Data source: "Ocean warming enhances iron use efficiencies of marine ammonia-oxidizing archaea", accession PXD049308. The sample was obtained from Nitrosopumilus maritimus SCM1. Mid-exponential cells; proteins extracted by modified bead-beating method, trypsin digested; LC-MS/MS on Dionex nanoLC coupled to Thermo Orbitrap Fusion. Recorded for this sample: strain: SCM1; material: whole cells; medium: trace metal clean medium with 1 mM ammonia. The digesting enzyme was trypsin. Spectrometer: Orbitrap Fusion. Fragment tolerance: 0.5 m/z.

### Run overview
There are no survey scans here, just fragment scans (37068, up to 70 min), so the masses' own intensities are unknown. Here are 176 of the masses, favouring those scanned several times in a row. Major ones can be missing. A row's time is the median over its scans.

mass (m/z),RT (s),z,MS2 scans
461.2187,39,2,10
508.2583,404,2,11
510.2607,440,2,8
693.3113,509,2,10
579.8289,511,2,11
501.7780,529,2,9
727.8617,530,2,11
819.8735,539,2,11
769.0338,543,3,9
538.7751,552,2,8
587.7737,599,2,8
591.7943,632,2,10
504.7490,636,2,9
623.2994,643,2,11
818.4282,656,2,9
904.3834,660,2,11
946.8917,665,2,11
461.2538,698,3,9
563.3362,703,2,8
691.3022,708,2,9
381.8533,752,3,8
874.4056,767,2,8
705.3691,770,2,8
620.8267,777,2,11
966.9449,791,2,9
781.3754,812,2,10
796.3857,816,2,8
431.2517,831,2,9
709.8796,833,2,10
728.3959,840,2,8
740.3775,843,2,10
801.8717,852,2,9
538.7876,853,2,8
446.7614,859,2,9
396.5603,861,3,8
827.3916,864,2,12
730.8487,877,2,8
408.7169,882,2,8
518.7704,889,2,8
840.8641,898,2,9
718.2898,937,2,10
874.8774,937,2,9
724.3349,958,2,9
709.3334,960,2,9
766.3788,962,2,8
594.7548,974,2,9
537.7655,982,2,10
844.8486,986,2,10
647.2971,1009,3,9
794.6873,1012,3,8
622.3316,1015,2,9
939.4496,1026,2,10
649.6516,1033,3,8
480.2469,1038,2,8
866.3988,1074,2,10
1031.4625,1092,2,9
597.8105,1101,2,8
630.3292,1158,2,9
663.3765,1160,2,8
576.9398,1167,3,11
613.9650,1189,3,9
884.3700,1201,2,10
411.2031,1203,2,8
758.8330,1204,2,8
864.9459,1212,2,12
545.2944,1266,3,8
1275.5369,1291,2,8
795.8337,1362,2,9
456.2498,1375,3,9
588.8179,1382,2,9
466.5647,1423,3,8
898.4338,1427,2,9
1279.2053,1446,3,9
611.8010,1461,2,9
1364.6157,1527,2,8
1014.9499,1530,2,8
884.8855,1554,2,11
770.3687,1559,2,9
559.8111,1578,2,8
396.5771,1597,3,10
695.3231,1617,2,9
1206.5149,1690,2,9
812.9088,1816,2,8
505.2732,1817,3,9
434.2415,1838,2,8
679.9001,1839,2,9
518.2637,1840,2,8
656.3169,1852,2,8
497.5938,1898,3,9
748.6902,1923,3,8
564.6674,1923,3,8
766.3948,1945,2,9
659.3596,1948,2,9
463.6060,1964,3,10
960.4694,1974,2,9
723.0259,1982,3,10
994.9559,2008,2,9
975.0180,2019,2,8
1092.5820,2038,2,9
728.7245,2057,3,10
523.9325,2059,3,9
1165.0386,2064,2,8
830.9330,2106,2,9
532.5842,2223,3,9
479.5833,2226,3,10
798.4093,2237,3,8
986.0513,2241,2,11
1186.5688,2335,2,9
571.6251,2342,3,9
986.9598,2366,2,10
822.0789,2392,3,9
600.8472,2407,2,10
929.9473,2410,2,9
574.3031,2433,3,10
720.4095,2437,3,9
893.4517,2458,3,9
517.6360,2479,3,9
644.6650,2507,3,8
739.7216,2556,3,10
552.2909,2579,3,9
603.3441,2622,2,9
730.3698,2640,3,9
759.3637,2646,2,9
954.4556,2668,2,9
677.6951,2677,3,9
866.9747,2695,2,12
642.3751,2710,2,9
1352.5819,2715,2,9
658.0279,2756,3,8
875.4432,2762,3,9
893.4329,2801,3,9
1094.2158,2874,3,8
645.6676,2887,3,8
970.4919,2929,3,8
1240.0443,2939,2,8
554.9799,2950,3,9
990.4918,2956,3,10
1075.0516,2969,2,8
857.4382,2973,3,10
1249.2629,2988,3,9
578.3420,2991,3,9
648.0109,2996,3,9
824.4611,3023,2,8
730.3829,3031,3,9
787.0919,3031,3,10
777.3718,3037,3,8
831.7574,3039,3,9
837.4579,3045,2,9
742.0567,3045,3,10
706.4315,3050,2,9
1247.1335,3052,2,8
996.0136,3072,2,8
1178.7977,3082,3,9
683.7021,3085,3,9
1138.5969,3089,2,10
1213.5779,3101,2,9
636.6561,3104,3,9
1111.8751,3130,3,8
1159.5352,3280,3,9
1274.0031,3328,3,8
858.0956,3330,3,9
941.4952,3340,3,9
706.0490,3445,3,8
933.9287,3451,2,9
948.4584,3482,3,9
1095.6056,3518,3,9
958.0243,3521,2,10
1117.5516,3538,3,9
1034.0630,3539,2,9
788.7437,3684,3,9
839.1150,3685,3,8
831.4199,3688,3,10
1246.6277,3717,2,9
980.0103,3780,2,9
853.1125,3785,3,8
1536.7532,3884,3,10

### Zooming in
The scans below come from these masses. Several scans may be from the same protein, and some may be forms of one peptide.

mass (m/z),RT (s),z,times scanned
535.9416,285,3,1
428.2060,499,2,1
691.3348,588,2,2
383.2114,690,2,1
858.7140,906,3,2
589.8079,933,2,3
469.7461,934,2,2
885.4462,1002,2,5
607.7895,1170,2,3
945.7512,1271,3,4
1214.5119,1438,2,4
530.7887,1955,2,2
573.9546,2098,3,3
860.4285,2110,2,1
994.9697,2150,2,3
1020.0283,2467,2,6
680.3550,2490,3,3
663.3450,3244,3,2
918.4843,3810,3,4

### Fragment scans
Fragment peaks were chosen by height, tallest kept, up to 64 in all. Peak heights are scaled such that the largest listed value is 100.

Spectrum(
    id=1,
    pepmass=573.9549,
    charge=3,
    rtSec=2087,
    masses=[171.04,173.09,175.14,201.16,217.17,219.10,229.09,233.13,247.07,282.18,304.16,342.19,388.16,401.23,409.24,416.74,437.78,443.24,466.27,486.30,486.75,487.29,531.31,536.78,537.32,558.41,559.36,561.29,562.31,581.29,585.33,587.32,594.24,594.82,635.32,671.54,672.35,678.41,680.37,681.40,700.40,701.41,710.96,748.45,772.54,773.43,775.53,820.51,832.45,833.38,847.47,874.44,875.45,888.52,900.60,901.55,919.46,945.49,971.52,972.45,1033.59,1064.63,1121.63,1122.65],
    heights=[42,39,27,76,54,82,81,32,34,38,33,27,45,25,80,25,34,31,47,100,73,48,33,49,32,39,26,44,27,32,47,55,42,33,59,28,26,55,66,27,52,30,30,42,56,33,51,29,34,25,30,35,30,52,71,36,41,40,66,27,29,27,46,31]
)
Explained peaks:
* 175.14 = y1
* 201.16 = b3++
* 401.23 = b3
* 416.74 = y7++
* 531.31 = y4
* 587.32 = b4
* 678.41 = y5
* 700.40 = b5
* 701.41 = b5 iso1
* 775.53 = y6
* 832.45 = y7
* 888.52 = b7
* 919.46 = y8
* 945.49 = b8
Match: DREWITSGPFQIDR
Match probability: 99%
Could also be: none in contention

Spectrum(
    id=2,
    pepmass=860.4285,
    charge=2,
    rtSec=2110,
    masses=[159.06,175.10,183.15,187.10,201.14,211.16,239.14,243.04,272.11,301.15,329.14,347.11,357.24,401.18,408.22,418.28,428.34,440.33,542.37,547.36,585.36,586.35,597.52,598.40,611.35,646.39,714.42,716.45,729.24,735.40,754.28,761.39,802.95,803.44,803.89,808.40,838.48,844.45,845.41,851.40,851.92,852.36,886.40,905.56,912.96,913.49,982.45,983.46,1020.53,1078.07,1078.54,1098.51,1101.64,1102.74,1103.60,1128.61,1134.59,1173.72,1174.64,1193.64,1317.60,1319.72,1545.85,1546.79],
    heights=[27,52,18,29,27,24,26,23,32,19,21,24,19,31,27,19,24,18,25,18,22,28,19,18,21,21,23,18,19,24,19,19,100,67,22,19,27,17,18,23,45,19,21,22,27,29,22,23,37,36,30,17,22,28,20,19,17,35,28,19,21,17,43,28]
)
Explained peaks:
* 159.06 = imm. W
* 175.10 = y1
* 272.11 = b2
* 401.18 = b3
* 802.95 = y13++
* 851.40 = precursor-H2O++
* 1020.53 = y9
* 1317.60 = b11
* 1319.72 = y11
* 1545.85 = b13
* 1546.79 = b13 iso1
Match: DREWITSGPFQIDR
Match probability: 90%
Could also be: none in contention

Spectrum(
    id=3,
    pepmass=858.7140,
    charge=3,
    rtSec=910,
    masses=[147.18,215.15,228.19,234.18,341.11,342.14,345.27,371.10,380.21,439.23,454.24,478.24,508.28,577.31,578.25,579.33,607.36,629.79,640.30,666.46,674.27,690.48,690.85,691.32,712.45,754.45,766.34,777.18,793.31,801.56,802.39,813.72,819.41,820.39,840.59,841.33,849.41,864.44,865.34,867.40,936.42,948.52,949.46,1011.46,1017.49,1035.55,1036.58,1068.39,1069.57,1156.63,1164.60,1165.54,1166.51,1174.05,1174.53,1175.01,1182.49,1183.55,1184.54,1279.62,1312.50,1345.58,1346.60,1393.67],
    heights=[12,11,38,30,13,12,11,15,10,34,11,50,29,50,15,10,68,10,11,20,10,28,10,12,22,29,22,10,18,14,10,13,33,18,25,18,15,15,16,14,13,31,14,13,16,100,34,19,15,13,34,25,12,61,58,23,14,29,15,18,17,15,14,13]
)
Explained peaks:
* 147.18 = y1
* 228.19 = b2
* 234.18 = y2
* 345.27 = y3-H2O
* 478.24 = y4
* 577.31 = y5
* 578.25 = y5 iso1
* 640.30 = y11++
* 666.46 = b6
* 690.48 = y6
* 819.41 = y7
* 820.39 = y7 iso1
* 948.52 = y8
* 949.46 = y8 iso1
* 1017.49 = y9-H2O
* 1035.55 = y9
* 1036.58 = y9 iso1
* 1164.60 = y10
* 1165.54 = y10 iso1
* 1174.05 = y21++
* 1279.62 = y11
* 1393.67 = y12
Match: VKPPEDPDDTSNDESEEIVDESK
Match probability: 99%
Could also be: none in contention

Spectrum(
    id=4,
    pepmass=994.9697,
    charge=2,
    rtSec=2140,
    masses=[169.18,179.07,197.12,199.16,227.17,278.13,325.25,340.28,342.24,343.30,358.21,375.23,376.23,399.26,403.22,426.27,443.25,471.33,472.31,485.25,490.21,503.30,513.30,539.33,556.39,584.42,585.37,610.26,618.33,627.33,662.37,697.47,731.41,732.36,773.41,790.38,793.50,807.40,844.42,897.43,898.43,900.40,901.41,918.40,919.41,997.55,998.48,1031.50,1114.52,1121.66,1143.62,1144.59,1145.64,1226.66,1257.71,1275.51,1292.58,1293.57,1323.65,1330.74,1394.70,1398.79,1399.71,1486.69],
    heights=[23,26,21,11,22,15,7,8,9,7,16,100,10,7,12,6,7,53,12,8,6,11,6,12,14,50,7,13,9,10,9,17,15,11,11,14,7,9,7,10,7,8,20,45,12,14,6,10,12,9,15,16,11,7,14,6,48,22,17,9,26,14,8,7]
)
Explained peaks:
* 179.07 = y1
* 199.16 = a2
* 227.17 = b2
* 278.13 = y2
* 358.21 = y3-NH3
* 375.23 = y3
* 376.23 = y3 iso1
* 443.25 = a4
* 471.33 = b4
* 472.31 = b4 iso1
* 485.25 = y4-H2O
* 503.30 = y4
* 556.39 = a5
* 584.42 = b5
* 585.37 = b5 iso1
* 697.47 = b6
* 1275.51 = y11-NH3
* 1292.58 = y11
* 1293.57 = y11 iso1
* 1323.65 = b12
* 1486.69 = b13
Match: IIEDILPGDENNYQPVC(+57.02)
Match probability: 99%
Could also be: none in contention

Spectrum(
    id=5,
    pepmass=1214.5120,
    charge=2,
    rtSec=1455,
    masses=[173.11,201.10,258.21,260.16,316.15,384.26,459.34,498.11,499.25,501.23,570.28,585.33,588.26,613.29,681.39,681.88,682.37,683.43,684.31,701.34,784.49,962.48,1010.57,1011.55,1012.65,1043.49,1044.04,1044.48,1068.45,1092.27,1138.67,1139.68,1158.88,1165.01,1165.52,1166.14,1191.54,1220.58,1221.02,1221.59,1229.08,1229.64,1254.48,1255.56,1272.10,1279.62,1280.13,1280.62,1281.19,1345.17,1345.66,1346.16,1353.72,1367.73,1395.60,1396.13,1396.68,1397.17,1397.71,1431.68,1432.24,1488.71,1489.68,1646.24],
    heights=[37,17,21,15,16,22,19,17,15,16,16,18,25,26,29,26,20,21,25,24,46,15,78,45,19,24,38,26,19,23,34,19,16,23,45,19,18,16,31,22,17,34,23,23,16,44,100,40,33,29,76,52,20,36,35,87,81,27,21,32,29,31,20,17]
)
Explained peaks:
* 384.26 = b5-H2O
* 588.26 = a7
* 684.31 = y12++
* 962.48 = b10
* 1043.49 = b11-H2O
* 1068.45 = y9
* 1254.48 = y11
* 1367.73 = y12
Match: SGGTVDVC(+57.02)DAVIADGETEDDQM(+15.99)K
Match probability: 60%
Could also be: none in contention

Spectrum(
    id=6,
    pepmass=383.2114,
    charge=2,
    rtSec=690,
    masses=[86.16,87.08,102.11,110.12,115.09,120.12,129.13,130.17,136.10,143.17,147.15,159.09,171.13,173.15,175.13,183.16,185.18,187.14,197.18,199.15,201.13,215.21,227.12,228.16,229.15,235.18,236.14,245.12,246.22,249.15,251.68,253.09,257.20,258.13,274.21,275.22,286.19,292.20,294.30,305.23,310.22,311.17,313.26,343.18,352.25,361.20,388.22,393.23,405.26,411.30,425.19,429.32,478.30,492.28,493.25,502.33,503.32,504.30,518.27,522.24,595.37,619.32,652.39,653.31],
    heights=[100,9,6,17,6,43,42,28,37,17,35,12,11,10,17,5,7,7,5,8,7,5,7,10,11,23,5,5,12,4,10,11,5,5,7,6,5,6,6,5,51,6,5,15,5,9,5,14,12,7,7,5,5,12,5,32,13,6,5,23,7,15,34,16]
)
Explained peaks:
* 129.13 = y1-H2O
* 136.10 = imm. Y
* 143.17 = a2
* 147.15 = y1
* 171.13 = b2
* 228.16 = b3
* 292.20 = y2-H2O
* 310.22 = y2
* 313.26 = a4
* 425.19 = y3
* 595.37 = y5
* 619.32 = b6
* 652.39 = y6
* 653.31 = y6 iso1
Match: IGGLDYK
Match probability: 99%
Could also be: none in contention

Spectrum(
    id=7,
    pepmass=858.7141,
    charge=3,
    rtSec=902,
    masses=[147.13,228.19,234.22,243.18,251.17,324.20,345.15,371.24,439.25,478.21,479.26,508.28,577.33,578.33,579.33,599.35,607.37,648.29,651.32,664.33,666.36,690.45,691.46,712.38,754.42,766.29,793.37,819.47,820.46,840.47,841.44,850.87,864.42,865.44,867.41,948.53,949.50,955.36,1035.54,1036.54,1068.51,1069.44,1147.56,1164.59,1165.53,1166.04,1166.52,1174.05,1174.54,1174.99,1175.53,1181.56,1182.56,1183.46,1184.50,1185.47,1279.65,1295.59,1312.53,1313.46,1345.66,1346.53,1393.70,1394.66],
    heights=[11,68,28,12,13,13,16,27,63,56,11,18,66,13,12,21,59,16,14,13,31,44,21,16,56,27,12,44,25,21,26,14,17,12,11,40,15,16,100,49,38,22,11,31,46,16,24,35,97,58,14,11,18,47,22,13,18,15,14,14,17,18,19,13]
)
The same precursor as scan 3 and at about the same time. The peaks in common include scan 3's y6, y7, y8, y9, y10, y11, y12 and y21++.
Explained peaks:
* 147.13 = y1
* 228.19 = b2
* 234.22 = y2
* 478.21 = y4
* 479.26 = y4 iso1
* 577.33 = y5
* 578.33 = y5 iso1
* 648.29 = b12++ or b6-H2O
* 666.36 = b6
* 690.45 = y6
* 691.46 = y6 iso1
* 819.47 = y7
* 820.46 = y7 iso1
* 948.53 = y8
* 949.50 = y8 iso1
* 955.36 = y17++
* 1035.54 = y9
* 1036.54 = y9 iso1
* 1147.56 = y10-NH3
* 1164.59 = y10
* 1174.05 = y21++
* 1181.56 = b11
* 1279.65 = y11
* 1295.59 = b12
* 1393.70 = y12
* 1394.66 = y12 iso1
Match: VKPPEDPDDTSNDESEEIVDESK
Match probability: 99%
Could also be: none in contention

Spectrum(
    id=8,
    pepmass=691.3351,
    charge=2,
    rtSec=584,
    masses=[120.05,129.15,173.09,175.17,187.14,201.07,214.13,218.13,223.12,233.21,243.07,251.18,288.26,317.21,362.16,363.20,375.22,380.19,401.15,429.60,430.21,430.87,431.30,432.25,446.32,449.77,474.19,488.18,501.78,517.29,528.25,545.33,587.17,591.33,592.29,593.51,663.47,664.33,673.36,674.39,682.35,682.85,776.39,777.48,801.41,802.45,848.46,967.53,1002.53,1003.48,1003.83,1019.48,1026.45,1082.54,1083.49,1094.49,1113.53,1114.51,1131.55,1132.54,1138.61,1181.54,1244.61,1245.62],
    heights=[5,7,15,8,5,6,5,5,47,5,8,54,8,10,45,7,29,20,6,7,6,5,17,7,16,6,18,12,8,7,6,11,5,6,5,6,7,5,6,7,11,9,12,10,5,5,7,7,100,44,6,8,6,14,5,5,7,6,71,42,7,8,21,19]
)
Explained peaks:
* 175.17 = y1
* 223.12 = a2
* 233.21 = b2-H2O
* 251.18 = b2
* 288.26 = y2
* 362.16 = b3-H2O
* 380.19 = b3
* 474.19 = b8-H2O++
* 501.78 = y8++
* 528.25 = y4-H2O
* 682.35 = precursor-H2O++
* 776.39 = y6
* 1002.53 = y8
* 1003.48 = y8 iso1
* 1094.49 = b9
* 1113.53 = y9-H2O
* 1131.55 = y9
* 1132.54 = y9 iso1
* 1244.61 = y10
* 1245.62 = y10 iso1
Match: HLEPETEEELR
Match probability: 99%
Could also be: none in contention

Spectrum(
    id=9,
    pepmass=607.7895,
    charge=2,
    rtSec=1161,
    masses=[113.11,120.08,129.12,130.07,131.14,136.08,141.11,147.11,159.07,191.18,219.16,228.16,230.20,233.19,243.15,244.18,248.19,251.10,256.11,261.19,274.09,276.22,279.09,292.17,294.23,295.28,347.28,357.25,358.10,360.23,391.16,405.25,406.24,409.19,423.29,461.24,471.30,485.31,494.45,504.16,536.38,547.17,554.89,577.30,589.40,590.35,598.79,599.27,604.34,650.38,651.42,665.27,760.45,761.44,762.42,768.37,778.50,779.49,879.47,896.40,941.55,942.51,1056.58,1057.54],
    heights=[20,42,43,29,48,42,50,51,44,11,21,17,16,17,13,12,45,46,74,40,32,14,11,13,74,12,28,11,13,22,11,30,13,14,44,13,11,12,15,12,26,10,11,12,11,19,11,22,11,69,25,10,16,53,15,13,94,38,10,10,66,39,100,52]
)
Explained peaks:
* 120.08 = imm. F
* 129.12 = y1-H2O
* 131.14 = a2
* 136.08 = imm. Y
* 141.11 = b2-H2O
* 147.11 = y1
* 159.07 = b2
* 256.11 = b3-H2O
* 274.09 = b3
* 276.22 = y2-H2O
* 294.23 = y2
* 405.25 = y3-H2O
* 409.19 = a4
* 423.29 = y3
* 471.30 = y7++
* 536.38 = y4
* 547.17 = b5-H2O
* 598.79 = precursor-H2O++
* 650.38 = y5
* 651.42 = y5 iso1
* 760.45 = y6-H2O
* 778.50 = y6
* 779.49 = y6 iso1
* 941.55 = y7
* 942.51 = y7 iso1
* 1056.58 = y8
* 1057.54 = y8 iso1
Match: GTDYQNLEFK
Match probability: 99%
Could also be: none in contention

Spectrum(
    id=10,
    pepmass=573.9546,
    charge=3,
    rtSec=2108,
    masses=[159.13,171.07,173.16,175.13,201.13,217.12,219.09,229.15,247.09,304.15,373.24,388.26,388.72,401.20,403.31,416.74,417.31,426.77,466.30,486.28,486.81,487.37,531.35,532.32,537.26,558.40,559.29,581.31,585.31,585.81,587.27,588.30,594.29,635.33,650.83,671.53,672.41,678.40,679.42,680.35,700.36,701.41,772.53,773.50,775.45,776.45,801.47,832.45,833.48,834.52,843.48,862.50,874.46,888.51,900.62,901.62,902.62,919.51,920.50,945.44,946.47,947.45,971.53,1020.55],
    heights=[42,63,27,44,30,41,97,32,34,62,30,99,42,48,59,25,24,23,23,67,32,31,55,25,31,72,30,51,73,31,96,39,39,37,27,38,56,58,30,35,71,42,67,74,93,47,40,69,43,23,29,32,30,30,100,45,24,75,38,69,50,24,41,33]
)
Same neutral mass as scan 2, at another charge and at about the same time. Shared peaks include that scan's b3, y1 and y9.
Explained peaks:
* 159.13 = imm. W
* 175.13 = y1
* 201.13 = b3++
* 373.24 = a3
* 401.20 = b3
* 403.31 = y3
* 416.74 = y7++
* 531.35 = y4
* 532.32 = y4 iso1
* 587.27 = b4
* 588.30 = b4 iso1
* 678.40 = y5
* 679.42 = y5 iso1
* 700.36 = b5
* 701.41 = b5 iso1
* 773.50 = b13++
* 775.45 = y6
* 776.45 = y6 iso1
* 801.47 = b6
* 832.45 = y7
* 833.48 = y7 iso1
* 888.51 = b7
* 919.51 = y8
* 920.50 = y8 iso1
* 945.44 = b8
* 946.47 = b8 iso1
* 1020.55 = y9
Match: DREWITSGPFQIDR
Match probability: 99%
Could also be: none in contention

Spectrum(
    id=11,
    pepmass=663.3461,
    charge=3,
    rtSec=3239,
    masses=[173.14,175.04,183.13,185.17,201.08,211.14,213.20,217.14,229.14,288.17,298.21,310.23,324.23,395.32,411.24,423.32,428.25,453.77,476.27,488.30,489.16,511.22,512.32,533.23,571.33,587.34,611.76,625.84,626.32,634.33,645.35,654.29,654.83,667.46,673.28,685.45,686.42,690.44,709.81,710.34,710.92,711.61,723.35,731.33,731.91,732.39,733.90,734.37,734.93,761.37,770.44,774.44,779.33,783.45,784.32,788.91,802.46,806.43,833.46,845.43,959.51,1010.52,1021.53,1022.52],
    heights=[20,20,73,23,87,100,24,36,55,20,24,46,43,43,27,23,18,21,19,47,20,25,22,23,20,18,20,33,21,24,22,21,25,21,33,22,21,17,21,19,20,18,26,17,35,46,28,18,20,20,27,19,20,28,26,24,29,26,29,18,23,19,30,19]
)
Explained peaks: none made
Match: unidentified

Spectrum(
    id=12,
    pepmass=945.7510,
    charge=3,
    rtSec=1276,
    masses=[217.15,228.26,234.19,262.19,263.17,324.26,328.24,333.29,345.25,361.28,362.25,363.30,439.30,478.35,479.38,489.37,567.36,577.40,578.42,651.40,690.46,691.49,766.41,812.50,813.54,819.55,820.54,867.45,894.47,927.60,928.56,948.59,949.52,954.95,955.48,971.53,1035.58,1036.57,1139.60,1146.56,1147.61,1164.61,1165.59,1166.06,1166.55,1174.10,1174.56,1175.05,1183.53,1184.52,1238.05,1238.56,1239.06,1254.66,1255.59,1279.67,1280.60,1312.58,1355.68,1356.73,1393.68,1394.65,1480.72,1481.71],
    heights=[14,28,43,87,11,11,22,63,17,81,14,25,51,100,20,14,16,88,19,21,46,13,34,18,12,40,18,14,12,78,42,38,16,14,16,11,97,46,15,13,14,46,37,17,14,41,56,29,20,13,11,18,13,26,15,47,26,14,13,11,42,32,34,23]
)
Relative to scan 7, this peptide measures about 261.11 Da heavier. Recurring here: that scan's y7, y8, y9, y10, y11, y12, y17++ and y21++. Shifted by that mass: that scan's b2 to 489.37 (b5 here), b6 to 927.60 (b9 here).
Explained peaks:
* 217.15 = y2-NH3
* 234.19 = y2
* 262.19 = b3
* 333.29 = a4 or b7-H2O++
* 345.25 = y3-H2O
* 361.28 = b4
* 362.25 = b4 iso1
* 363.30 = y3
* 478.35 = y4
* 479.38 = y4 iso1
* 489.37 = b5
* 577.40 = y5
* 578.42 = y5 iso1
* 690.46 = y6
* 691.49 = y6 iso1
* 812.50 = b8
* 813.54 = b8 iso1
* 819.55 = y7
* 820.54 = y7 iso1
* 927.60 = b9
* 928.56 = b9 iso1
* 948.59 = y8
* 949.52 = y8 iso1
* 954.95 = y17++
* 1035.58 = y9
* 1036.57 = y9 iso1
* 1139.60 = b11
* 1146.56 = y10-H2O
* 1147.61 = y10-NH3
* 1164.61 = y10
* 1165.59 = y10 iso1
* 1174.10 = y21++
* 1238.05 = y22++
* 1254.66 = b12
* 1255.59 = b12 iso1
* 1279.67 = y11
* 1280.60 = y11 iso1
* 1355.68 = b13
* 1356.73 = b13 iso1
* 1393.68 = y12
* 1394.65 = y12 iso1
* 1480.72 = y13
* 1481.71 = y13 iso1
Match: GGFVKPPEDPDDTSNDESEEIVDESK
Match probability: 99%
Could also be: none in contention

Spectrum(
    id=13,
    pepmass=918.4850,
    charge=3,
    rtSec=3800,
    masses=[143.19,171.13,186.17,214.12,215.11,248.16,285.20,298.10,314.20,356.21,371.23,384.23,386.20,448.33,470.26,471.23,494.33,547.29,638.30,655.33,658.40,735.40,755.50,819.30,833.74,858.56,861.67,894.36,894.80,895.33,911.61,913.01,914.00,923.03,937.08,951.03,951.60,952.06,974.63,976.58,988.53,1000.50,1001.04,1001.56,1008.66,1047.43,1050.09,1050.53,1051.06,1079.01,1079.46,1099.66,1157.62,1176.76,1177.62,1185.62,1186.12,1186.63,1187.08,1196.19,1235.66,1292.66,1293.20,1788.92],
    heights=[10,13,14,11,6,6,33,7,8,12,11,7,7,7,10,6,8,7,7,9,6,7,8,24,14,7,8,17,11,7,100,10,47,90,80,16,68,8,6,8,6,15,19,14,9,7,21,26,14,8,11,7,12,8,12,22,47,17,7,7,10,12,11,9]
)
Explained peaks:
* 143.19 = a2 or b3++
* 171.13 = b2
* 248.16 = y2
* 285.20 = b3
* 356.21 = a4
* 384.23 = b4
* 448.33 = y4
* 547.29 = y5
* 638.30 = b7-NH3
* 655.33 = b7
* 658.40 = y6-H2O
* 861.67 = y8
* 894.36 = y16++
* 951.03 = y17++
* 1000.50 = y18++
* 1008.66 = y9
* 1050.09 = y19++
* 1099.66 = y20++
* 1176.76 = y22-H2O++
* 1185.62 = y22++
* 1292.66 = y24++
Match: AVNVGDVVVITNGYTNEFKGEVSLTK
Match probability: 99%
Could also be: none in contention

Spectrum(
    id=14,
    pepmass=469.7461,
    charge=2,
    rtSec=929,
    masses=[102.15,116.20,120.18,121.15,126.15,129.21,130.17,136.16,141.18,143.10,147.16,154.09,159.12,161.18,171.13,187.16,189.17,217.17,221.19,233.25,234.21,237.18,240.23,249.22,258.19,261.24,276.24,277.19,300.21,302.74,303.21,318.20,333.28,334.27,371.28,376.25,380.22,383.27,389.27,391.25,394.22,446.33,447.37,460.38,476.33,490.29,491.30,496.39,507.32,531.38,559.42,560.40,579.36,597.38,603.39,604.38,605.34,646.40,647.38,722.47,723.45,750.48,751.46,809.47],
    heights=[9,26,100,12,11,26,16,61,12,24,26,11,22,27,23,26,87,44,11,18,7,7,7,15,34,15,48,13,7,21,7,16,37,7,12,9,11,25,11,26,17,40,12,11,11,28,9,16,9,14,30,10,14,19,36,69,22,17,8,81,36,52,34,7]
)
Explained peaks:
* 129.21 = y1-H2O
* 136.16 = imm. Y
* 147.16 = y1
* 189.17 = a2
* 217.17 = b2
* 276.24 = y2
* 333.28 = y3
* 380.22 = b3
* 446.33 = y4
* 447.37 = y4 iso1
* 559.42 = y5
* 560.40 = y5 iso1
* 722.47 = y6
* 723.45 = y6 iso1
Match: SEYLLGEK
Match probability: 98%
Could also be: none in contention

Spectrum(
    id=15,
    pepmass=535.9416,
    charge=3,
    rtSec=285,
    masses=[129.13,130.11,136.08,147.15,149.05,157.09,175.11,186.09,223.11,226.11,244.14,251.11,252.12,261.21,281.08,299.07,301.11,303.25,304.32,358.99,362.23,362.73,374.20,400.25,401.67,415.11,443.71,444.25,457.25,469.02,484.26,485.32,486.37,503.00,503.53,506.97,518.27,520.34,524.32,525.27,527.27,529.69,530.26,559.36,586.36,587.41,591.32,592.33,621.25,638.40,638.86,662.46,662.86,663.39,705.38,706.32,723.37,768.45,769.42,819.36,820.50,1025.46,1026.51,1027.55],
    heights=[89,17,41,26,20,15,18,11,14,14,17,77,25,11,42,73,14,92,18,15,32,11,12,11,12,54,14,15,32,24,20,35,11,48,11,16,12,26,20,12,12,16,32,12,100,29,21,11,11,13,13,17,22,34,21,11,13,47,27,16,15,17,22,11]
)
Explained peaks:
* 129.13 = y1-H2O
* 147.15 = y1
* 175.11 = a2
* 244.14 = y2-NH3
* 261.21 = y2
* 303.25 = a3
* 401.67 = b7++
* 520.34 = y5
* 524.32 = y10++
* 530.26 = precursor-H2O+++
* 559.36 = b5
* 591.32 = y6
* 705.38 = y7
* 706.32 = y7 iso1
Match: SDKVEKDVNASTANK
Match probability: 99%
Could also be: none in contention

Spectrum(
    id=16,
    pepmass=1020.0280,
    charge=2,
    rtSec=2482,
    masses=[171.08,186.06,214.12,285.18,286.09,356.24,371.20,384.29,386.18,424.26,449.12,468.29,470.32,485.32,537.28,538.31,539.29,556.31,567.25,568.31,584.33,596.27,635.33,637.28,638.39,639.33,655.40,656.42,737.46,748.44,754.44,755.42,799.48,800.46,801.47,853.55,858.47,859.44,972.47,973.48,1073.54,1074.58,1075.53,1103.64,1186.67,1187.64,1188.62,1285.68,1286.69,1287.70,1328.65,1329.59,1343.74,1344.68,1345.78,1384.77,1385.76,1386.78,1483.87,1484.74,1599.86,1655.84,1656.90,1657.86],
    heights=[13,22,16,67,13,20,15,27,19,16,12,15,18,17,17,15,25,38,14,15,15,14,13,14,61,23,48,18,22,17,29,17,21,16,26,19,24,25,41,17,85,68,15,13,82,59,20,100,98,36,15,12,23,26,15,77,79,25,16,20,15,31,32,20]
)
Against scan 13, this peptide measures about 714.39 Da lighter. Shared peaks include scan 13's b2, b3, b4 and b7.
Explained peaks:
* 171.08 = b2
* 285.18 = b3
* 356.24 = a4
* 384.29 = b4
* 424.26 = b5-NH3
* 537.28 = y4
* 539.29 = b6-NH3
* 556.31 = b6
* 637.28 = b7-H2O
* 638.39 = y5
* 639.33 = y5 iso1
* 655.40 = b7
* 656.42 = b7 iso1
* 737.46 = b8-NH3
* 754.44 = b8
* 755.42 = b8 iso1
* 801.47 = y6
* 853.55 = b9
* 858.47 = y7
* 972.47 = y8
* 973.48 = y8 iso1
* 1073.54 = y9
* 1074.58 = y9 iso1
* 1186.67 = y10
* 1187.64 = y10 iso1
* 1285.68 = y11
* 1286.69 = y11 iso1
* 1384.77 = y12
* 1385.76 = y12 iso1
* 1483.87 = y13
* 1484.74 = b15-H2O
* 1599.86 = b16-NH3
* 1655.84 = y15
* 1656.90 = y15 iso1
Match: AVNVGDVVVITNGYTNEFK
Match probability: 99%
Could also be: none in contention

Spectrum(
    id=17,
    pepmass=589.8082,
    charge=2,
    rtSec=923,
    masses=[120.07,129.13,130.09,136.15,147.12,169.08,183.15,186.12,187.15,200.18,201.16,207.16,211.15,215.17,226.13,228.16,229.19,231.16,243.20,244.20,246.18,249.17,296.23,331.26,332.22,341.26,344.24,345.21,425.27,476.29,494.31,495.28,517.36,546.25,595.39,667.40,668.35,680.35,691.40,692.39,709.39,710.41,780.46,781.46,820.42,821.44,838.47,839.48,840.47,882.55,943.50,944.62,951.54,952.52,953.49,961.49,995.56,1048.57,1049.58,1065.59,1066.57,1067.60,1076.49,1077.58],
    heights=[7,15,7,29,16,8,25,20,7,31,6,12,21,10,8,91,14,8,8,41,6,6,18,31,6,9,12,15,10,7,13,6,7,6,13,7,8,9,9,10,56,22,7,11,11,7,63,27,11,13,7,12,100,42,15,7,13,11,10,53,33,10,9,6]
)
Explained peaks:
* 129.13 = y1-H2O
* 136.15 = imm. Y
* 147.12 = y1
* 200.18 = a2
* 211.15 = b2-NH3
* 226.13 = y2-H2O
* 228.16 = b2
* 244.20 = y2
* 331.26 = y3
* 341.26 = b3
* 494.31 = y4
* 595.39 = y5
* 667.40 = b6-H2O
* 668.35 = b6-NH3
* 691.40 = y6-H2O
* 692.39 = y6-NH3
* 709.39 = y6
* 710.41 = y6 iso1
* 820.42 = y7-H2O or a7
* 838.47 = y7
* 839.48 = y7 iso1
* 951.54 = y8
* 952.52 = y8 iso1
* 1048.57 = y9-NH3
* 1065.59 = y9
* 1066.57 = y9 iso1
Match: INLENTYSPK
Match probability: 99%
Could also be: none in contention

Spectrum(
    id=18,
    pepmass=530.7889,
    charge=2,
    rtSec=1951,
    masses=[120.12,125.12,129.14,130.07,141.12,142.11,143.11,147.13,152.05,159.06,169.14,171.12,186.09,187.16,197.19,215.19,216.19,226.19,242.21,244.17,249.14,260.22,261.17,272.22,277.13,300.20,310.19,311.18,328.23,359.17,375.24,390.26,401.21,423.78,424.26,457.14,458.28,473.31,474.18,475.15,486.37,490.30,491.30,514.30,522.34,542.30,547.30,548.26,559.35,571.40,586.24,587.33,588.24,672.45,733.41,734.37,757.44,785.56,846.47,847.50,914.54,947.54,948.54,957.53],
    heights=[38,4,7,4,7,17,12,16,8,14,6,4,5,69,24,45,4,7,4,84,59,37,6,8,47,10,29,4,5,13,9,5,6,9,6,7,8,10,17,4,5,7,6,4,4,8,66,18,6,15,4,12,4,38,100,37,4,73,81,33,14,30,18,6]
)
Explained peaks:
* 129.14 = y1-H2O
* 147.13 = y1
* 159.06 = imm. W
* 187.16 = a2
* 197.19 = b2-H2O
* 215.19 = b2
* 242.21 = y2-H2O
* 260.22 = y2
* 300.20 = a3
* 310.19 = b3-H2O
* 328.23 = b3
* 375.24 = y3
* 423.78 = y7++
* 473.31 = y4-NH3
* 474.18 = y8++
* 486.37 = a4
* 490.30 = y4
* 514.30 = b4
* 547.30 = y5
* 548.26 = y5 iso1
* 571.40 = b5
* 733.41 = y6
* 734.37 = y6 iso1
* 846.47 = y7
* 847.50 = y7 iso1
* 914.54 = b8
* 947.54 = y8
* 948.54 = y8 iso1
Match: LTLWGDDIK
Match probability: 99%
Could also be: none in contention

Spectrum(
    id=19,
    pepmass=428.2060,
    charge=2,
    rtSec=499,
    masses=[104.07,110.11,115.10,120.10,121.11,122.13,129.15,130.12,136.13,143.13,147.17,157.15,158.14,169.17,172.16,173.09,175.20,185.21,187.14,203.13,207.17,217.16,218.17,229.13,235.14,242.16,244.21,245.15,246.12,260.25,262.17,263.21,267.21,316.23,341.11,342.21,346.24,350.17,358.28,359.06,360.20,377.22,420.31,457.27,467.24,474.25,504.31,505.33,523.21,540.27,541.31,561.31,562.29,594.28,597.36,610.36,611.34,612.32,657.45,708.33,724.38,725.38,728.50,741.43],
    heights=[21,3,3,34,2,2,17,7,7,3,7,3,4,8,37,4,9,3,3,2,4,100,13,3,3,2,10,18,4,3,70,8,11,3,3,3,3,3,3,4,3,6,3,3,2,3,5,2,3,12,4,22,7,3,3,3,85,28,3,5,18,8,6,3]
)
Explained peaks:
* 136.13 = imm. Y
* 157.15 = y1-H2O
* 158.14 = y1-NH3
* 175.20 = y1
* 217.16 = a2
* 244.21 = y2-H2O
* 245.15 = b2
* 262.17 = y2
* 316.23 = b3
* 377.22 = y3
* 523.21 = y4-NH3
* 540.27 = y4
* 541.31 = y4 iso1
* 611.34 = y5
* 612.32 = y5 iso1
* 724.38 = y6
* 725.38 = y6 iso1
Match: MIAYDSR
Match probability: 99%
Could also be: none in contention

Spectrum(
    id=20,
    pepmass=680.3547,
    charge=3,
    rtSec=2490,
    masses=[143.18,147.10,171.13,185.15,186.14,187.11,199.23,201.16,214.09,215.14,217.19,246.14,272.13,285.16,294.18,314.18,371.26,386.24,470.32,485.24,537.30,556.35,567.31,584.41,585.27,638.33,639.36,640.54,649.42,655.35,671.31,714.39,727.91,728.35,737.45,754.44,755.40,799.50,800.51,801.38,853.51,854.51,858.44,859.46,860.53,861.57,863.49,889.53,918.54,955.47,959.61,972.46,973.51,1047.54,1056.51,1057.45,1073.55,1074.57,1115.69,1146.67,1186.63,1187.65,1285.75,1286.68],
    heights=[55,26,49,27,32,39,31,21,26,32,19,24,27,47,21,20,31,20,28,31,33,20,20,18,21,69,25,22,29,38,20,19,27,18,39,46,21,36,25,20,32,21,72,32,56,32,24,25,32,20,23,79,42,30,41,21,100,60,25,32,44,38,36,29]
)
Same neutral mass as scan 16, in a different charge state and at about the same time. Recurring here: that scan's y4, y5, y6, y7, y8, y9, y10 and y11.
Explained peaks:
* 143.18 = a2
* 147.10 = y1
* 171.13 = b2
* 285.16 = b3
* 294.18 = y2
* 537.30 = y4
* 556.35 = b6
* 585.27 = y10-NH3++ or y10-H2O++
* 638.33 = y5
* 639.36 = y5 iso1
* 655.35 = b7
* 737.45 = b8-NH3
* 754.44 = b8
* 755.40 = b8 iso1
* 801.38 = y6
* 853.51 = b9
* 854.51 = b9 iso1
* 858.44 = y7
* 859.46 = y7 iso1
* 955.47 = y8-NH3
* 972.46 = y8
* 973.51 = y8 iso1
* 1073.55 = y9
* 1074.57 = y9 iso1
* 1186.63 = y10
* 1187.65 = y10 iso1
* 1285.75 = y11
* 1286.68 = y11 iso1
Match: AVNVGDVVVITNGYTNEFK
Match probability: 99%
Could also be: none in contention

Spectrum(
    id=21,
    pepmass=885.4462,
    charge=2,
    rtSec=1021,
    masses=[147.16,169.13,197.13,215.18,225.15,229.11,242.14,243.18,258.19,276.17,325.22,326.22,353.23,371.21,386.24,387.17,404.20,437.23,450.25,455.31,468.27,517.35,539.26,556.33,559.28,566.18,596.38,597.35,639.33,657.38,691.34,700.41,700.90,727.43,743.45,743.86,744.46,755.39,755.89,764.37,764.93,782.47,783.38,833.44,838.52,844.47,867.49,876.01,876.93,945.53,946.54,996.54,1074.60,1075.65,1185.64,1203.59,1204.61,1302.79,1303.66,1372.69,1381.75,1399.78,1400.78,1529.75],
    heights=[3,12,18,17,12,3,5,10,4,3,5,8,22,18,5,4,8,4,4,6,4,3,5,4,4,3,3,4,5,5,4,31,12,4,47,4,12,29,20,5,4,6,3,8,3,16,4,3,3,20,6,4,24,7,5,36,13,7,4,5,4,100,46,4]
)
Explained peaks:
* 147.16 = y1
* 215.18 = a2
* 225.15 = b2-H2O
* 243.18 = b2
* 258.19 = y2-H2O
* 276.17 = y2
* 353.23 = b3-H2O
* 371.21 = b3
* 386.24 = y3-H2O
* 404.20 = y3
* 450.25 = b4-H2O
* 468.27 = b4
* 517.35 = y4
* 691.34 = y12-H2O++
* 700.41 = y12++
* 743.45 = y6
* 755.39 = y13-H2O++
* 764.37 = y13++
* 844.47 = y7
* 945.53 = y8
* 946.54 = y8 iso1
* 1074.60 = y9
* 1075.65 = y9 iso1
* 1185.64 = y10-H2O
* 1203.59 = y10
* 1204.61 = y10 iso1
* 1302.79 = y11
* 1303.66 = y11 iso1
* 1381.75 = y12-H2O
* 1399.78 = y12
* 1400.78 = y12 iso1
Match: EIQPVEETTPEIQEK
Match probability: 99%
Could also be: none in contention

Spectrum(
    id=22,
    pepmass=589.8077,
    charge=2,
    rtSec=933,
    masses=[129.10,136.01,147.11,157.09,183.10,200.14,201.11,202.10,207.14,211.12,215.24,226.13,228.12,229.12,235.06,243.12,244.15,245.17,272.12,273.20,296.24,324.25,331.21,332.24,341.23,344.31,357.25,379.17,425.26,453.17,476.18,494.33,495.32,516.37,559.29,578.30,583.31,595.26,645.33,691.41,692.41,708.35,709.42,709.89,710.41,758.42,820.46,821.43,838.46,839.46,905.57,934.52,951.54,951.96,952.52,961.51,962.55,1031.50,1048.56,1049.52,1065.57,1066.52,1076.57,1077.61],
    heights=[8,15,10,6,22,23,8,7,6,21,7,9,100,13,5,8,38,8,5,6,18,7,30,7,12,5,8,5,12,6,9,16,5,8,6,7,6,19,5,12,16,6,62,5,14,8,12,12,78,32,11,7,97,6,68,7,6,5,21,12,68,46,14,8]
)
The same precursor as scan 17 and at about the same time. The peaks in common include scan 17's y2, y3, y4, y5, y6, y7, y8 and y9.
Explained peaks:
* 129.10 = y1-H2O
* 136.01 = imm. Y
* 147.11 = y1
* 200.14 = a2
* 211.12 = b2-NH3
* 226.13 = y2-H2O
* 228.12 = b2
* 244.15 = y2
* 324.25 = b3-NH3
* 331.21 = y3
* 341.23 = b3
* 453.17 = b4-NH3
* 494.33 = y4
* 495.32 = y4 iso1
* 578.30 = y5-NH3
* 595.26 = y5
* 691.41 = y6-H2O
* 692.41 = y6-NH3
* 709.42 = y6
* 820.46 = y7-H2O or a7
* 821.43 = y7-NH3
* 838.46 = y7
* 839.46 = y7 iso1
* 934.52 = y8-NH3
* 951.54 = y8
* 1048.56 = y9-NH3
* 1049.52 = y9-NH3 iso1
* 1065.57 = y9
* 1066.52 = y9 iso1
Match: INLENTYSPK
Match probability: 99%
Could also be: none in contention

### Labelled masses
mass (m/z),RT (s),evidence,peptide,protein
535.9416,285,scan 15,SDKVEKDVNASTANK,DUF373 family protein (A9A3P9)
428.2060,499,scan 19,MIAYDSR,DUF373 family protein (A9A3P9)
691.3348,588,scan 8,HLEPETEEELR,THUMP domain protein (A9A3R2)
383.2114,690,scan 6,IGGLDYK,Uncharacterized protein (A9A5W8)
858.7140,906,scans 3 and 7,VKPPEDPDDTSNDESEEIVDESK,Sodium/hydrogen exchanger (A9A512)
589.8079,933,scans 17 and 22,INLENTYSPK,Uncharacterized protein (A9A5W8)
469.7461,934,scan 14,SEYLLGEK,Uncharacterized protein (A9A5W8)
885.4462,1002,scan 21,EIQPVEETTPEIQEK,Uncharacterized protein (A9A5W8)
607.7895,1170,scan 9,GTDYQNLEFK,Uncharacterized protein (A9A5W8)
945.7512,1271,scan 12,GGFVKPPEDPDDTSNDESEEIVDESK,Sodium/hydrogen exchanger (A9A512)
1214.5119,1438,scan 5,SGGTVDVC(+57.02)DAVIADGETEDDQM(+15.99)K (uncertain),"Nucleic acid binding OB-fold tRNA/helicase-type (A9A1Y8), if the peptide is right"
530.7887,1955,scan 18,LTLWGDDIK,Nucleic acid binding OB-fold tRNA/helicase-type (A9A1Y8)
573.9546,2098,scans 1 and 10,DREWITSGPFQIDR,Uncharacterized protein (A9A5W8)
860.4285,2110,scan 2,DREWITSGPFQIDR,Uncharacterized protein (A9A5W8)
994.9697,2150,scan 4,IIEDILPGDENNYQPVC(+57.02),Uncharacterized protein (A9A5W8)
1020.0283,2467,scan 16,AVNVGDVVVITNGYTNEFK,Nucleic acid binding OB-fold tRNA/helicase-type (A9A1Y8)
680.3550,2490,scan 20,AVNVGDVVVITNGYTNEFK,Nucleic acid binding OB-fold tRNA/helicase-type (A9A1Y8)
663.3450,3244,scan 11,not assigned,-
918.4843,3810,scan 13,AVNVGDVVVITNGYTNEFKGEVSLTK,Nucleic acid binding OB-fold tRNA/helicase-type (A9A1Y8)

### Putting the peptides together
- Scans 1, 2, 4, 6, 9, 10, 14, 17, 21 and 22: 7 peptides of Uncharacterized protein (Nmar_1550, A9A5W8). These scans cover residues 44-58, 65-96, 101-107 and 169-195 of its 195 residues.
- Scans 3, 7 and 12: 2 peptides of Sodium/hydrogen exchanger (Nmar_0021, A9A512). These scans cover residues 447-472 of its 484 residues.
- Scans 13, 16, 18 and 20: 3 peptides of Nucleic acid binding OB-fold tRNA/helicase-type (Nmar_0505, A9A1Y8). These scans cover residues 59-93 of its 104 residues. Scan 5 may belong here too.
- Scans 15 and 19: 2 peptides of DUF373 family protein (Nmar_1415, A9A3P9). These scans cover residues 5-19 and 168-174 of its 381 residues.